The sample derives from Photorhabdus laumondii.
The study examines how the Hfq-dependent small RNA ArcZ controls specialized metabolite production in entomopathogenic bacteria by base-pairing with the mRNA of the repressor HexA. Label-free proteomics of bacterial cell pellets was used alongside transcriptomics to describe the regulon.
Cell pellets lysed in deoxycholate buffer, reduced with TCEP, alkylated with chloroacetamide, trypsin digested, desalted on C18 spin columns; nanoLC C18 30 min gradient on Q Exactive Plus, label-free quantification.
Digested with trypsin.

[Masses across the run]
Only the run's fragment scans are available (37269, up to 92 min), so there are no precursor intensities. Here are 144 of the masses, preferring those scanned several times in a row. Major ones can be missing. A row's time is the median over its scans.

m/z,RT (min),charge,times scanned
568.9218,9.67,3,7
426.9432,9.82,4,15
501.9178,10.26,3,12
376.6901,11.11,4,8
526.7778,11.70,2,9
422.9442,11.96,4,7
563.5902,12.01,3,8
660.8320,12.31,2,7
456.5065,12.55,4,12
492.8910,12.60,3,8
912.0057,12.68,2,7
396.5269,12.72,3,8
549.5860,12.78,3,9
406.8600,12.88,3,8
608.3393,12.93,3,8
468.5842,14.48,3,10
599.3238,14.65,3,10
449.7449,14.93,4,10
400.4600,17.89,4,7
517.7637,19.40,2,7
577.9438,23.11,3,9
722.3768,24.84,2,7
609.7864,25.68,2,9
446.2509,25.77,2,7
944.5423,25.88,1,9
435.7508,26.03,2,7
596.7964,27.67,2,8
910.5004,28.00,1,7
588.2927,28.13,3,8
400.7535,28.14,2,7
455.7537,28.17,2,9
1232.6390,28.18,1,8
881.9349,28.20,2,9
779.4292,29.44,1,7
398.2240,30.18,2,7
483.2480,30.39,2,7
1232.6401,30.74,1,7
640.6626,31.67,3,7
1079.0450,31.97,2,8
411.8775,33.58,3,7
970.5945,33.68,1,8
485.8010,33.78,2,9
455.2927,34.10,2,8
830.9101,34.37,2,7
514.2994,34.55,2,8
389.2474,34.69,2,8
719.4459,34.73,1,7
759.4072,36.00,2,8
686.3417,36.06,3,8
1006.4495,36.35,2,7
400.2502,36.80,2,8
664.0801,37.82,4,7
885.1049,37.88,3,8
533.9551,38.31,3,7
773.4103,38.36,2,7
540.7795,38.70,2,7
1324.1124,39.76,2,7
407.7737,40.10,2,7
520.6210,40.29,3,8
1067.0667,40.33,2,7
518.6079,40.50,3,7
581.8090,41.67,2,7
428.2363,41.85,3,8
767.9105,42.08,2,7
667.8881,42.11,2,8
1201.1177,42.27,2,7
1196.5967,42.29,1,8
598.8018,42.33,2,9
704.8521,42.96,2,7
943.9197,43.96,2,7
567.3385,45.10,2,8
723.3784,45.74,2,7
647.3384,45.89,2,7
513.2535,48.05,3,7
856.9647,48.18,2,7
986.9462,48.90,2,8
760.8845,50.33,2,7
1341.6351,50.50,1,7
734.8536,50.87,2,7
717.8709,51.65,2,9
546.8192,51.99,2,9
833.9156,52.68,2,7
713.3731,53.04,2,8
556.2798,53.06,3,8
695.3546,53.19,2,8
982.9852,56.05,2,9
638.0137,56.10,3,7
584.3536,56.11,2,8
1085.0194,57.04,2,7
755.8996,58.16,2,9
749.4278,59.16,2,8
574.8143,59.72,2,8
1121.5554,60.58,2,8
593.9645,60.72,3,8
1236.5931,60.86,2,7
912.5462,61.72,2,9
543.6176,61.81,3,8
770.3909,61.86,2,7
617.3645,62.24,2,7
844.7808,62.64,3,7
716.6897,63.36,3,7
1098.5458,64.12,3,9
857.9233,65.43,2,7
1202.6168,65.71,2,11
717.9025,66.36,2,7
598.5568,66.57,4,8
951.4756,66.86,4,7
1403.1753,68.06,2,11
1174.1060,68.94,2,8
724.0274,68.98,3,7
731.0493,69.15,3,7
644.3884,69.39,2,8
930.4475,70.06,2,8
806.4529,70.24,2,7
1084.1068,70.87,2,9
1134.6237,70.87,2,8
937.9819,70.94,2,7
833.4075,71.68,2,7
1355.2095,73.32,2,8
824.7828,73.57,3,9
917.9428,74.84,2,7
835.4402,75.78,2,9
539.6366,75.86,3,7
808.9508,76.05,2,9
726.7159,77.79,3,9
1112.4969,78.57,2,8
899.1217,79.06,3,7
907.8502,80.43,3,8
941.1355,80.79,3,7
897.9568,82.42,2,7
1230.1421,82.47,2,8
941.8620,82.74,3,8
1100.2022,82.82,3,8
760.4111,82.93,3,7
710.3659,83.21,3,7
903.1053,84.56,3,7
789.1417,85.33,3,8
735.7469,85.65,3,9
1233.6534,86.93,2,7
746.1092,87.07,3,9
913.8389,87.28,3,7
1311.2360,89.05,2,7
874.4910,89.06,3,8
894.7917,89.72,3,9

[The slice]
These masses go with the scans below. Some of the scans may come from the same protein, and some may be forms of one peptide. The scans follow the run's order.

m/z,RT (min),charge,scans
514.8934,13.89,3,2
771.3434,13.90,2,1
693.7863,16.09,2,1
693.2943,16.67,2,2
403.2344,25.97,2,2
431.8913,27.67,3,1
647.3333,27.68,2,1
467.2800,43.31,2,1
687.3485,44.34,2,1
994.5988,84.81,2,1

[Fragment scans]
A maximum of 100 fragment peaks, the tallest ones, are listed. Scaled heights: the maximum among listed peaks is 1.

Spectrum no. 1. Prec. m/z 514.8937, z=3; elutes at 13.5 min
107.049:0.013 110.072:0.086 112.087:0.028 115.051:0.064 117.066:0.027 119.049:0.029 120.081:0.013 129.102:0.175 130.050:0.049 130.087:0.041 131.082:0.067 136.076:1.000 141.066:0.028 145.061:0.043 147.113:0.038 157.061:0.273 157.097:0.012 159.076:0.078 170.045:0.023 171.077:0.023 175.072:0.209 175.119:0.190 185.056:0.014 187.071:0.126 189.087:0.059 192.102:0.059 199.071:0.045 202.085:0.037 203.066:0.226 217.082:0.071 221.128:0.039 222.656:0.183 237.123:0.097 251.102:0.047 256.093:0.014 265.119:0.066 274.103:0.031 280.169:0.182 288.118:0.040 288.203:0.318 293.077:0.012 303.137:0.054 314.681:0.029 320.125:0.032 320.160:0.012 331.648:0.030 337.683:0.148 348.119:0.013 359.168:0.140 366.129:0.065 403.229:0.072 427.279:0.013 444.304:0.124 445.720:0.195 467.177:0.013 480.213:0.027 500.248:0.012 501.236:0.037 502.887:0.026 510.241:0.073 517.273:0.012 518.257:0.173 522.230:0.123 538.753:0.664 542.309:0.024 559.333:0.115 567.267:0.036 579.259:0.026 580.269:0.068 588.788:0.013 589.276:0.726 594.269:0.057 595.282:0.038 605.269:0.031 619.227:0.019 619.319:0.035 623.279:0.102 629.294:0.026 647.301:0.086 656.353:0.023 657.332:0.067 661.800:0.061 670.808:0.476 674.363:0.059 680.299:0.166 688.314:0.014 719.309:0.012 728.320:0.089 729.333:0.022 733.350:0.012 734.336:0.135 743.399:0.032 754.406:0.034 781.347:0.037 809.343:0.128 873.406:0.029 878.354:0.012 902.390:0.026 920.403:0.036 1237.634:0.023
Marked peaks: no assignments
Top candidate: unidentified

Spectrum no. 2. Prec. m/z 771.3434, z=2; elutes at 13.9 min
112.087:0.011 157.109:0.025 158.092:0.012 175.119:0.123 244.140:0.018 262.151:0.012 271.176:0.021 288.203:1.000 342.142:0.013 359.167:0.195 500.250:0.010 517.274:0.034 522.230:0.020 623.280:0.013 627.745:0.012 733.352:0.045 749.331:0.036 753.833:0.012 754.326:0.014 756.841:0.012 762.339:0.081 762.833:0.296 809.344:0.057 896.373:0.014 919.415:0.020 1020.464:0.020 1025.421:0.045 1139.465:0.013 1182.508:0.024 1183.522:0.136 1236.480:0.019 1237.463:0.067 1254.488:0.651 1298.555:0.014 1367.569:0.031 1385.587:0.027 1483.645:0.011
Marked peaks: 175.119 (y1); 288.203 (y2); 517.274 (y4); 733.352 (y6); 919.415 (y8); 1020.464 (y9); 1183.522 (y10); 1298.555 (y11); 1385.587 (y12); 244.140 (b2); 359.167 (b3); 522.230 (b4); 623.280 (b5); 809.344 (b7); 896.373 (b8); 1025.421 (b9); 1139.465 (b10); 1254.488 (b11); 627.745 (b11++); 1367.569 (b12); 157.109 (y1-H2O); 158.092 (y1-NH3); 271.176 (y2-NH3); 500.250 (y4-NH3); 342.142 (b3-NH3); 1236.480 (b11-H2O); 1237.463 (b11-NH3); 762.339 (precursor-H2O++); 762.833 (precursor-NH3++); 112.087 (immonium R-NH3)
Top candidate: RSDYTGESENDIR - secure
Source protein: Photorhabdus luminescens subsp. laumondii TTO1 complete genome segment 8/17 (plu2087, Q7N570)

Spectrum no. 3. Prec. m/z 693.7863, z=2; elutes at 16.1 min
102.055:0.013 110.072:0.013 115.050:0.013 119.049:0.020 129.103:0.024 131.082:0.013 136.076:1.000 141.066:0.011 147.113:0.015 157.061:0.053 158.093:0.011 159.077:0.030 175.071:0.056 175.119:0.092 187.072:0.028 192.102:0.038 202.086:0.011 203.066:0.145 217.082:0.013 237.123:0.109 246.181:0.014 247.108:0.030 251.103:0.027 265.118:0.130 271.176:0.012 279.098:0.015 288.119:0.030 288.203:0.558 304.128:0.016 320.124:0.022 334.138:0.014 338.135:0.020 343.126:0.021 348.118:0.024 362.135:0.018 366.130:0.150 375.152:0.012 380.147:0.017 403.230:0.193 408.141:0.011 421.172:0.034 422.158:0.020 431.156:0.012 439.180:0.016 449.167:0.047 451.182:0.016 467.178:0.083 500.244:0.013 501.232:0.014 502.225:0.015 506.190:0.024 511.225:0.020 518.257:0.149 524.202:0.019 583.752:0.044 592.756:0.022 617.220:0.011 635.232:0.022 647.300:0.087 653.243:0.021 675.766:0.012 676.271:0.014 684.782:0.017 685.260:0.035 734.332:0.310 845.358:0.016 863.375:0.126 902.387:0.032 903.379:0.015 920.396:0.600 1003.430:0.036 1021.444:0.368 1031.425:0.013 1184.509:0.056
Marked peaks: 175.119 (y1); 288.203 (y2); 403.230 (y3); 518.257 (y4); 647.300 (y5); 734.332 (y6); 863.375 (y7); 920.396 (y8); 1021.444 (y9); 511.225 (y9++); 1184.509 (y10); 592.756 (y10++); 203.066 (b2); 366.130 (b3); 467.178 (b4); 524.202 (b5); 653.243 (b6); 158.093 (y1-NH3); 271.176 (y2-NH3); 500.244 (y4-H2O); 501.232 (y4-NH3); 845.358 (y7-H2O); 902.387 (y8-H2O); 1003.430 (y9-H2O); 502.225 (y9-H2O++); 583.752 (y10-H2O++); 348.118 (b3-H2O); 449.167 (b4-H2O); 506.190 (b5-H2O); 635.232 (b6-H2O); 175.071 (a2); 338.135 (a3); 439.180 (a4); 684.782 (precursor-H2O++); 131.082 (int. TG-CO); 141.066 (int. TG-H2O); 159.077 (int. TG); 187.072 (int. GE); 217.082 (int. ES); 237.123 (int. YT-CO); 247.108 (int. YT-H2O); 251.103 (int. DY-CO); 265.118 (int. YT); 279.098 (int. DY); 288.119 (int. TGE); 362.135 (int. DYT-H2O); 375.152 (int. TGES); 380.147 (int. DYT); 451.182 (int. YTGE); 102.055 (immonium E); 136.076 (immonium Y); 903.379 (y8-H2O isotope)
Top candidate: SDYTGESEN(deam)DIR - secure
Source protein: Photorhabdus luminescens subsp. laumondii TTO1 complete genome segment 8/17 (plu2087, Q7N570)

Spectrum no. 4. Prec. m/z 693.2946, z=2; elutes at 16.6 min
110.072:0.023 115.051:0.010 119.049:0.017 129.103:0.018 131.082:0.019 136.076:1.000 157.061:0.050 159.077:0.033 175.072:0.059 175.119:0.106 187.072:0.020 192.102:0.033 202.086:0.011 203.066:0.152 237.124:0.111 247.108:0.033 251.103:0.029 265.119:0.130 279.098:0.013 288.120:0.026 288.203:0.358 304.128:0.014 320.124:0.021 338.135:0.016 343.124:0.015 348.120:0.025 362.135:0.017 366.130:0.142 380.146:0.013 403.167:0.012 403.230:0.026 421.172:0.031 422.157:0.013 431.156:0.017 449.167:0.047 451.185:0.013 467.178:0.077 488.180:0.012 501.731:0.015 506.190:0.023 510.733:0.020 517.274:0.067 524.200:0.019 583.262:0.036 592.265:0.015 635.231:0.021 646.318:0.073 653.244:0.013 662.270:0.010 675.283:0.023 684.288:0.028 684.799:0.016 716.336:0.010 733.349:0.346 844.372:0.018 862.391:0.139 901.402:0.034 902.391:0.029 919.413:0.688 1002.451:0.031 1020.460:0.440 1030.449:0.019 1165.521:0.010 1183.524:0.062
Relative to scan 3, the neutral mass is about 0.98 Da lighter. The peaks in common include scan 3's b2, b3, b4, b5, b6, y1, y2 and y3. Moved by the same mass: that scan's y4 to 517.274, y5 to 646.318, y6 to 733.349, y7 to 862.391, y8 to 919.413.
Marked peaks: 175.119 (y1); 288.203 (y2); 403.230 (y3); 517.274 (y4); 646.318 (y5); 733.349 (y6); 862.391 (y7); 919.413 (y8); 1020.460 (y9); 510.733 (y9++); 1183.524 (y10); 592.265 (y10++); 203.066 (b2); 366.130 (b3); 467.178 (b4); 524.200 (b5); 653.244 (b6); 901.402 (y8-H2O); 902.391 (y8-NH3); 1002.451 (y9-H2O); 501.731 (y9-H2O++); 1165.521 (y10-H2O); 583.262 (y10-H2O++); 348.120 (b3-H2O); 449.167 (b4-H2O); 506.190 (b5-H2O); 635.231 (b6-H2O); 175.072 (a2); 338.135 (a3); 684.288 (precursor-H2O++); 131.082 (int. TG-CO); 159.077 (int. TG); 187.072 (int. GE); 237.124 (int. YT-CO); 247.108 (int. YT-H2O); 251.103 (int. DY-CO); 265.119 (int. YT); 279.098 (int. DY); 288.120 (int. TGE); 362.135 (int. DYT-H2O); 380.146 (int. DYT); 451.185 (int. YTGE); 136.076 (immonium Y); 684.799 (precursor-H2O++ isotope)
Top candidate: SDYTGESENDIR - secure
Source protein: Photorhabdus luminescens subsp. laumondii TTO1 complete genome segment 8/17 (plu2087, Q7N570)

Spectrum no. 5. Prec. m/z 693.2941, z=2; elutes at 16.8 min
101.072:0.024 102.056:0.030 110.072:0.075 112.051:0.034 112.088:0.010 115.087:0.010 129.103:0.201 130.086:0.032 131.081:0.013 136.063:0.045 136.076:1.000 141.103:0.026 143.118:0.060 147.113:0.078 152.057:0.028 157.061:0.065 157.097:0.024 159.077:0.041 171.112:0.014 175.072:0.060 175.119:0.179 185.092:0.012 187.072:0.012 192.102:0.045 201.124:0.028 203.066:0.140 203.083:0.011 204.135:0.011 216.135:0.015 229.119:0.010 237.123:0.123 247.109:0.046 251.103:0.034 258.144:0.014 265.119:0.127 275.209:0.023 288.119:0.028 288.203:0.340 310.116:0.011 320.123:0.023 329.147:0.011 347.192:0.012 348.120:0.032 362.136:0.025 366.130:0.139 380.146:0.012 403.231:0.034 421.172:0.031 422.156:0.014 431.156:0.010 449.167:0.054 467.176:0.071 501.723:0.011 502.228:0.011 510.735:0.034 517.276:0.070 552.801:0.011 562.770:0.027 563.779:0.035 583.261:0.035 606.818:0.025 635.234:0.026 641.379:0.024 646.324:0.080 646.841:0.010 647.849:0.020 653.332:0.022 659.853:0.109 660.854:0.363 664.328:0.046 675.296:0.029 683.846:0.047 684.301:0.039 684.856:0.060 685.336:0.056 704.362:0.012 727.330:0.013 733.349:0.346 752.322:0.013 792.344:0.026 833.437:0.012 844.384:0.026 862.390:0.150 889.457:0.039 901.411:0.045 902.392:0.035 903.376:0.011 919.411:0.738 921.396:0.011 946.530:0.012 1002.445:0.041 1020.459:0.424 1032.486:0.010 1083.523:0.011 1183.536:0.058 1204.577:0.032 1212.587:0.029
Same precursor as scan 4 and at about the same time. The peaks in common include scan 4's y2, y3, y4, y6, y7, y8, y9 and y9++.
Marked peaks: 175.119 (y1); 288.203 (y2); 403.231 (y3); 517.276 (y4); 733.349 (y6); 862.390 (y7); 919.411 (y8); 1020.459 (y9); 510.735 (y9++); 203.066 (b2); 366.130 (b3); 467.176 (b4); 844.384 (y7-H2O); 902.392 (y8-NH3); 1002.445 (y9-H2O); 501.723 (y9-H2O++); 583.261 (y10-H2O++); 348.120 (b3-H2O); 449.167 (b4-H2O); 635.234 (b6-H2O); 175.072 (a2); 131.081 (int. TG-CO); 159.077 (int. TG); 187.072 (int. GE); 201.124 (int. DI-CO); 229.119 (int. DI); 237.123 (int. YT-CO); 247.109 (int. YT-H2O); 265.119 (int. YT); 288.119 (int. TGE); 362.136 (int. DYT-H2O); 380.146 (int. DYT); 102.056 (immonium E); 112.088 (immonium R-NH3); 136.076 (immonium Y); 502.228 (y9-H2O++ isotope)
Top candidate: SDYTGESENDIR - secure
Source protein: Photorhabdus luminescens subsp. laumondii TTO1 complete genome segment 8/17 (plu2087, Q7N570)

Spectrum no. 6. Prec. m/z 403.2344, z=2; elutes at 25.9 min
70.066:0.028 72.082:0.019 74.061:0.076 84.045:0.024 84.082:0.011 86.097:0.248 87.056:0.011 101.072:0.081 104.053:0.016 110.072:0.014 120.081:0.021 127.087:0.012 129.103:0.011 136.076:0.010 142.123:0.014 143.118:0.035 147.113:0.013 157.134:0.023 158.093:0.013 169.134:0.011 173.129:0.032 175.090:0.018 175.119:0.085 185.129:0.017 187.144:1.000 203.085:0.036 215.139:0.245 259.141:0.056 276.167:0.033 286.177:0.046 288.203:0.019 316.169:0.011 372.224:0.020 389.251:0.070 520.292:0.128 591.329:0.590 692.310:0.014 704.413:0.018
Marked peaks: 175.119 (y1); 276.167 (y2); 389.251 (y3); 520.292 (y4); 591.329 (y5); 704.413 (y6); 215.139 (b2); 286.177 (b3); 158.093 (y1-NH3); 259.141 (y2-NH3); 372.224 (y3-NH3); 74.061 (a1); 187.144 (a2); 157.134 (int. LA-CO); 175.090 (int. AM-CO); 185.129 (int. LA); 203.085 (int. AM); 316.169 (int. LAM); 86.097 (immonium L/I); 104.053 (immonium M)
Top candidate: TLAMITR - secure
Source protein: Photorhabdus luminescens subsp. laumondii TTO1 complete genome segment 8/17 (plu2087, Q7N570)

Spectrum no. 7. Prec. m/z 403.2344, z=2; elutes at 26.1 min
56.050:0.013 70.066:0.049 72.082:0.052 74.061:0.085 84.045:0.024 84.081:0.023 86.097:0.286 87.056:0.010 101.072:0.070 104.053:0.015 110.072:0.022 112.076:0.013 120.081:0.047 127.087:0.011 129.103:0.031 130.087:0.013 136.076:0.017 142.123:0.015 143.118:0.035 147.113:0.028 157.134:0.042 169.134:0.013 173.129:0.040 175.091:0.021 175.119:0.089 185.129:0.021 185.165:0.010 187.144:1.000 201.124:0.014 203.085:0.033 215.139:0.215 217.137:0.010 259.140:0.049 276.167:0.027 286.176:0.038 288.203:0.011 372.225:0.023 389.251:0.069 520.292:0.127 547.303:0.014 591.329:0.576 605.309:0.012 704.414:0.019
The same precursor as scan 6 and at about the same time. Shared peaks include scan 6's b2, b3, y1, y2, y3, y4, y5 and y6.
Marked peaks: 175.119 (y1); 276.167 (y2); 389.251 (y3); 520.292 (y4); 591.329 (y5); 704.414 (y6); 215.139 (b2); 286.176 (b3); 259.140 (y2-NH3); 372.225 (y3-NH3); 74.061 (a1); 187.144 (a2); 157.134 (int. LA-CO); 175.091 (int. AM-CO); 185.129 (int. LA); 203.085 (int. AM); 86.097 (immonium L/I); 104.053 (immonium M)
Top candidate: TLAMITR - secure
Source protein: Photorhabdus luminescens subsp. laumondii TTO1 complete genome segment 8/17 (plu2087, Q7N570)

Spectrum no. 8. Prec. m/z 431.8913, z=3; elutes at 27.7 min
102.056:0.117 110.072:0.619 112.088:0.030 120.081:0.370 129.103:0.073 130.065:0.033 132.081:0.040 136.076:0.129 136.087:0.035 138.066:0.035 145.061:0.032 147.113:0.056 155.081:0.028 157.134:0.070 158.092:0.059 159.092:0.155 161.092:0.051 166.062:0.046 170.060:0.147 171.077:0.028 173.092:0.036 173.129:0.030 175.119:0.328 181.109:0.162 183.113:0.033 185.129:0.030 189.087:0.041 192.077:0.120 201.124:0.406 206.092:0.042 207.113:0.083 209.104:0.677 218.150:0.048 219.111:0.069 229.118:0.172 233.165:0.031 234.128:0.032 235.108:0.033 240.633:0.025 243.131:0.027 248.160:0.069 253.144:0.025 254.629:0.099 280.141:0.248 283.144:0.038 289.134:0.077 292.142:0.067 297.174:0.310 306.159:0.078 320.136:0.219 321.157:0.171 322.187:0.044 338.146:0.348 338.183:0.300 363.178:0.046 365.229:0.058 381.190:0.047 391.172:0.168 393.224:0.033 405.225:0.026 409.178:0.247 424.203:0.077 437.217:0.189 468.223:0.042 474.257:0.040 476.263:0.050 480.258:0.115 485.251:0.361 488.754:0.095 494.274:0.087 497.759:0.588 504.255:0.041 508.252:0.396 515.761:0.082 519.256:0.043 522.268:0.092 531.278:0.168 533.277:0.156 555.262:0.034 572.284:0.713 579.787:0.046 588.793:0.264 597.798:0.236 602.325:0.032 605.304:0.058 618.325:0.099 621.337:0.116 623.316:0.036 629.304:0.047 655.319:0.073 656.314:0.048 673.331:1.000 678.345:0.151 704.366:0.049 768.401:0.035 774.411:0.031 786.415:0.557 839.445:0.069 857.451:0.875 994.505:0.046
Marked peaks: 175.119 (y1); 338.183 (y2); 485.251 (y3); 243.131 (y3++); 572.284 (y4); 673.331 (y5); 786.415 (y6); 857.451 (y7); 994.505 (y8); 497.759 (y8++); 533.277 (y9++); 597.798 (y10++); 229.118 (b2); 437.217 (b4); 219.111 (b4++); 508.252 (b5); 254.629 (b5++); 621.337 (b6); 158.092 (y1-NH3); 321.157 (y2-NH3); 468.223 (y3-NH3); 555.262 (y4-NH3); 655.319 (y5-H2O); 768.401 (y6-H2O); 839.445 (y7-H2O); 488.754 (y8-H2O++); 588.793 (y10-H2O++); 704.366 (b7-H2O); 201.124 (a2); 480.258 (a5); 157.134 (int. AI-CO); 161.092 (int. TS-CO); 171.077 (int. TS-H2O); 181.109 (int. AH-CO); 185.129 (int. AI); 189.087 (int. TS); 207.113 (int. SF-CO); 209.104 (int. AH); 235.108 (int. SF); 280.141 (int. AHA); 320.136 (int. EAH-H2O); 322.187 (int. HAI); 338.146 (int. EAH); 393.224 (int. AHAI); 409.178 (int. EAHA); 102.056 (immonium E); 110.072 (immonium H); 112.088 (immonium R-NH3); 120.081 (immonium F); 136.076 (immonium Y); 656.314 (y5-H2O isotope)
Top candidate: VEAHAITSFYR - secure
Source protein: Photorhabdus luminescens subsp. laumondii TTO1 complete genome segment 8/17 (plu2087, Q7N570)
Looks chimeric with: WFGPETK (2+, m/z 432.72): 147.113 (y1); 248.160 (y2); 391.172 (b3); 474.257 (y4); 531.278 (y5); 678.345 (y6)

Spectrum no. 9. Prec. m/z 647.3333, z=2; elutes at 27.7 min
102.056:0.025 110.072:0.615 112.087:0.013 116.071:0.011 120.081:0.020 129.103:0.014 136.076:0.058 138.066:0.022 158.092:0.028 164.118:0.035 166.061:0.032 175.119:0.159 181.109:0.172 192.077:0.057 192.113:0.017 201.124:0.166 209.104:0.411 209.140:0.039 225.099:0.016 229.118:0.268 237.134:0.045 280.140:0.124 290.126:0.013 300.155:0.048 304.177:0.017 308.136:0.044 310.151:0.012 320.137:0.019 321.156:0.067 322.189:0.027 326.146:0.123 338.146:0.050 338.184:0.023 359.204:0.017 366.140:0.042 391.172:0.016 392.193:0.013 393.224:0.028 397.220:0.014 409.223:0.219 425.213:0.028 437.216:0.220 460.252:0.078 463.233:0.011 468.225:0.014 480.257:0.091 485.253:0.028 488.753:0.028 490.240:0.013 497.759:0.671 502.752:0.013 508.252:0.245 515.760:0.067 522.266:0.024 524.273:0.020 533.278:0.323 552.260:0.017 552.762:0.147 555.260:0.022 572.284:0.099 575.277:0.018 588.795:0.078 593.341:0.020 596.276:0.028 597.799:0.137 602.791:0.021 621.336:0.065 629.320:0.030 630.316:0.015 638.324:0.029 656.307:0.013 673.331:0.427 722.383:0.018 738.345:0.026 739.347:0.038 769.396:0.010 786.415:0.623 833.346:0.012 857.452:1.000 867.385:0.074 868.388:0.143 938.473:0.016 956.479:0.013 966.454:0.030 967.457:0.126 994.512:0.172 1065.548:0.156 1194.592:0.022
The same neutral mass as scan 8, at another charge and at about the same time. Shared peaks include that scan's y4, y5, y6, y7, y8, y8++, y9++ and y10++.
Marked peaks: 175.119 (y1); 338.184 (y2); 485.253 (y3); 572.284 (y4); 673.331 (y5); 786.415 (y6); 857.452 (y7); 994.512 (y8); 497.759 (y8++); 1065.548 (y9); 533.278 (y9++); 1194.592 (y10); 597.799 (y10++); 229.118 (b2); 300.155 (b3); 437.216 (b4); 508.252 (b5); 621.336 (b6); 722.383 (b7); 956.479 (b9); 158.092 (y1-NH3); 321.156 (y2-NH3); 468.225 (y3-NH3); 555.260 (y4-NH3); 656.307 (y5-NH3); 769.396 (y6-NH3); 488.753 (y8-H2O++); 524.273 (y9-H2O++); 588.795 (y10-H2O++); 490.240 (b5-H2O); 938.473 (b9-H2O); 201.124 (a2); 409.223 (a4); 480.257 (a5); 593.341 (a6); 638.324 (precursor-H2O++); 181.109 (int. AH-CO); 209.104 (int. AH); 280.140 (int. AHA); 320.137 (int. EAH-H2O); 322.189 (int. HAI); 338.146 (int. EAH); 393.224 (int. AHAI); 102.056 (immonium E); 110.072 (immonium H); 112.087 (immonium R-NH3); 120.081 (immonium F); 136.076 (immonium Y)
Top candidate: VEAHAITSFYR - secure
Source protein: Photorhabdus luminescens subsp. laumondii TTO1 complete genome segment 8/17 (plu2087, Q7N570)

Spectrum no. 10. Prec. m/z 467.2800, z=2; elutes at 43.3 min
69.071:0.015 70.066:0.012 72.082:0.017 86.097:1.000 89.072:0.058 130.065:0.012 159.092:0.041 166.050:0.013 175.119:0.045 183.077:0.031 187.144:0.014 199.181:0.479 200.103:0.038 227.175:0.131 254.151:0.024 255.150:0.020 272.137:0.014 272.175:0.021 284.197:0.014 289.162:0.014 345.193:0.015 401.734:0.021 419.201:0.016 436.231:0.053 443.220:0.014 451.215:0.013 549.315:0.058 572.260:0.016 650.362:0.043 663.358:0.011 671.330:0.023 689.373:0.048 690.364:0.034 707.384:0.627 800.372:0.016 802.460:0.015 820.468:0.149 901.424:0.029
Marked peaks: 175.119 (y1); 289.162 (y2); 436.231 (y3); 549.315 (y4); 650.362 (y5); 707.384 (y6); 820.468 (y7); 227.175 (b2); 284.197 (b3); 272.137 (y2-NH3); 419.201 (y3-NH3); 689.373 (y6-H2O); 345.193 (y6-H2O++); 802.460 (y7-H2O); 401.734 (y7-H2O++); 199.181 (a2); 86.097 (immonium L/I); 690.364 (y6-H2O isotope)
Top candidate: ILGTLFNR - secure
Source protein: Photorhabdus luminescens subsp. laumondii TTO1 complete genome segment 8/17 (plu2087, Q7N570)
Looks chimeric with: AQWLTEVEHMR (3+, m/z 467.23): 200.103 (b2); 443.220 (y3); 572.260 (y4); 671.330 (y5); 800.372 (y6); 901.424 (y7)

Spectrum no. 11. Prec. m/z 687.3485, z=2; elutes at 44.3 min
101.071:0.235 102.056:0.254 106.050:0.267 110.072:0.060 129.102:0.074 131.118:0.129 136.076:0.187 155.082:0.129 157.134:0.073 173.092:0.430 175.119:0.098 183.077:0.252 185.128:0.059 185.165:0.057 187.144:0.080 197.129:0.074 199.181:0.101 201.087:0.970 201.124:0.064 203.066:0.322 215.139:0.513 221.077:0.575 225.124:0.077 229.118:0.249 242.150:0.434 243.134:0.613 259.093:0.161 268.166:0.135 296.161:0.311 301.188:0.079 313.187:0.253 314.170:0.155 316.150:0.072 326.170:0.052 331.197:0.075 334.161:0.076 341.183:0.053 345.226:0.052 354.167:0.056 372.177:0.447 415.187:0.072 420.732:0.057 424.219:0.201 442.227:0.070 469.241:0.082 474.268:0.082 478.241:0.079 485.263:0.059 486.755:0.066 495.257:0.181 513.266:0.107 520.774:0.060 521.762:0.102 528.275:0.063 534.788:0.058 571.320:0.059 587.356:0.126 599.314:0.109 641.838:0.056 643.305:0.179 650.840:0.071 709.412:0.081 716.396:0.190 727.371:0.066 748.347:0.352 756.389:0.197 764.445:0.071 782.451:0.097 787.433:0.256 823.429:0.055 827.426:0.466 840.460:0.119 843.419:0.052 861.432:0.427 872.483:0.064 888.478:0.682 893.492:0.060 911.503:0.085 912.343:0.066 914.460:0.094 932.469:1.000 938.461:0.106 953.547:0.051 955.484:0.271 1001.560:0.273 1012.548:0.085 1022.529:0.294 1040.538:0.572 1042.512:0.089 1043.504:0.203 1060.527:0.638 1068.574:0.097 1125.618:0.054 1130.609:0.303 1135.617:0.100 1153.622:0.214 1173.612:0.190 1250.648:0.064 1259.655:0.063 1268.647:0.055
Marked peaks: 106.050 (y1); 221.077 (y2); 334.161 (y3); 748.347 (y6); 861.432 (y7); 932.469 (y8); 1060.527 (y9); 1173.612 (y10); 201.087 (b2); 314.170 (b3); 442.227 (b4); 513.266 (b5); 782.451 (b7); 911.503 (b8); 1040.538 (b9); 520.774 (b9++); 1153.622 (b10); 1268.647 (b11); 203.066 (y2-H2O); 316.150 (y3-H2O); 843.419 (y7-H2O); 914.460 (y8-H2O); 1042.512 (y9-H2O); 1043.504 (y9-NH3); 521.762 (y9-H2O++); 183.077 (b2-H2O); 296.161 (b3-H2O); 424.219 (b4-H2O); 495.257 (b5-H2O); 764.445 (b7-H2O); 893.492 (b8-H2O); 1022.529 (b9-H2O); 1135.617 (b10-H2O); 1250.648 (b11-H2O); 102.056 (a1); 173.092 (a2); 1012.548 (a9); 1125.618 (a10); 157.134 (int. AL-CO); 185.128 (int. AL); 201.124 (int. LD-CO); 229.118 (int. LD); 242.150 (int. LQ); 259.093 (int. EE); 313.187 (int. ALQ); 415.187 (int. REE); 528.275 (int. LREE); 101.071 (immonium Q)
Top candidate: EALQALREELDS - secure
Source protein: Photorhabdus luminescens subsp. laumondii TTO1 complete genome segment 8/17 (plu2087, Q7N570)
Looks chimeric with: IEEITAEIEVAR (2+, m/z 686.87): 175.119 (y1); 243.134 (b2); 345.226 (y3); 372.177 (b3); 474.268 (y4); 485.263 (b4); 587.356 (y5); 716.396 (y6); 787.433 (y7); 888.478 (y8); 1001.560 (y9); 1130.609 (y10); 1259.655 (y11)

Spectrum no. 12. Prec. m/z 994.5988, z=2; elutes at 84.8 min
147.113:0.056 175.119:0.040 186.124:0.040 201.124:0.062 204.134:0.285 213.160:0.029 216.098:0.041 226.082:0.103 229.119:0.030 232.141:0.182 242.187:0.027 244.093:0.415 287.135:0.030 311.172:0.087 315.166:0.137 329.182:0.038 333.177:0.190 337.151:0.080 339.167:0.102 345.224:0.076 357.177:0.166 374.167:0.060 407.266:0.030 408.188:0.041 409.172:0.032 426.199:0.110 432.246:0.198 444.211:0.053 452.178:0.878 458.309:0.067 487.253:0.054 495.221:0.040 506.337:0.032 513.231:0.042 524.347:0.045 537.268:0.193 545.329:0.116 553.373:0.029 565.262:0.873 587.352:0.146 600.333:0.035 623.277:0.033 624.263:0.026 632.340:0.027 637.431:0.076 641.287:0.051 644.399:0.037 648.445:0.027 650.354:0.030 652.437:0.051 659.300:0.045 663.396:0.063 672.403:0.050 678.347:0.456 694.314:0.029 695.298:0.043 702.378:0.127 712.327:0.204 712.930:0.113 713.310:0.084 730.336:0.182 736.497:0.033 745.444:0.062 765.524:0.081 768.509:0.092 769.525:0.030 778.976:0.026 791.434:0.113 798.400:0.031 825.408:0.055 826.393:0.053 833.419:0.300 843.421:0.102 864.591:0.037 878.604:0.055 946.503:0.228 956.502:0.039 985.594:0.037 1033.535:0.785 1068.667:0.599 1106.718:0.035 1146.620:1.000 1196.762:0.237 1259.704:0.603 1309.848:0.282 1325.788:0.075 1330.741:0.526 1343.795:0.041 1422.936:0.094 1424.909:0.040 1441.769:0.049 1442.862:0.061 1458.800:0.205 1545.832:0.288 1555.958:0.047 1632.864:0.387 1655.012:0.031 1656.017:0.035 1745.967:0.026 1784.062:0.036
Marked peaks: 147.113 (y1); 204.134 (y2); 333.177 (y3); 432.246 (y4); 545.329 (y5); 644.399 (y6); 745.444 (y7); 1068.667 (y10); 1196.762 (y11); 1309.848 (y12); 1422.936 (y13); 778.976 (b14++); 1656.017 (b15); 186.124 (y2-H2O); 315.166 (y3-H2O); 337.151 (b3-NH3); 452.178 (b4-NH3); 985.594 (precursor-H2O++); 524.347 (int. PLLTV); 637.431 (int. PLLTVI)
Top candidate: QPQDPILKPLLTVIVEGK - secure
Source protein: Photorhabdus luminescens subsp. laumondii TTO1 complete genome segment 8/17 (plu2087, Q7N570)
Looks chimeric with: ENISSQAILSIMDELIGR (2+, m/z 995.02): 175.119 (y1); 232.141 (y2); 244.093 (b2); 345.224 (y3); 357.177 (b3); 444.211 (b4); 458.309 (y4); 587.352 (y5); 659.300 (b6); 702.378 (y6); 730.336 (b7); 833.419 (y7); 843.421 (b8); 946.503 (y8); 956.502 (b9); 1033.535 (y9); 1146.620 (y10); 1259.704 (y11); 1330.741 (y12); 1458.800 (y13); 1545.832 (y14); 1632.864 (y15); 1745.967 (y16)

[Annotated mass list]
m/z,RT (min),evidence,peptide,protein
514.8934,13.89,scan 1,unknown,-
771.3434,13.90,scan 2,RSDYTGESENDIR,Photorhabdus luminescens subsp. laumondii TTO1 complete genome segment 8/17 (Q7N570)
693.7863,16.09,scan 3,SDYTGESEN(deam)DIR,Photorhabdus luminescens subsp. laumondii TTO1 complete genome segment 8/17 (Q7N570)
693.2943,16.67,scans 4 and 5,SDYTGESENDIR,Photorhabdus luminescens subsp. laumondii TTO1 complete genome segment 8/17 (Q7N570)
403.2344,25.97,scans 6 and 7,TLAMITR,Photorhabdus luminescens subsp. laumondii TTO1 complete genome segment 8/17 (Q7N570)
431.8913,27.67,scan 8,VEAHAITSFYR,Photorhabdus luminescens subsp. laumondii TTO1 complete genome segment 8/17 (Q7N570)
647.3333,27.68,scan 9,VEAHAITSFYR,Photorhabdus luminescens subsp. laumondii TTO1 complete genome segment 8/17 (Q7N570)
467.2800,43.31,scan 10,ILGTLFNR,Photorhabdus luminescens subsp. laumondii TTO1 complete genome segment 8/17 (Q7N570)
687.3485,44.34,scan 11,EALQALREELDS,Photorhabdus luminescens subsp. laumondii TTO1 complete genome segment 8/17 (Q7N570)
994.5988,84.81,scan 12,QPQDPILKPLLTVIVEGK,Photorhabdus luminescens subsp. laumondii TTO1 complete genome segment 8/17 (Q7N570)

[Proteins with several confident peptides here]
- Scans 2, 3, 4, 5, 6, 7, 8, 9, 10, 11 and 12: 7 peptides of Photorhabdus luminescens subsp. laumondii TTO1 complete genome segment 8/17 (plu2087, Q7N570). These scans cover residues 10-35, 79-91 and 150-179 of its 179 residues.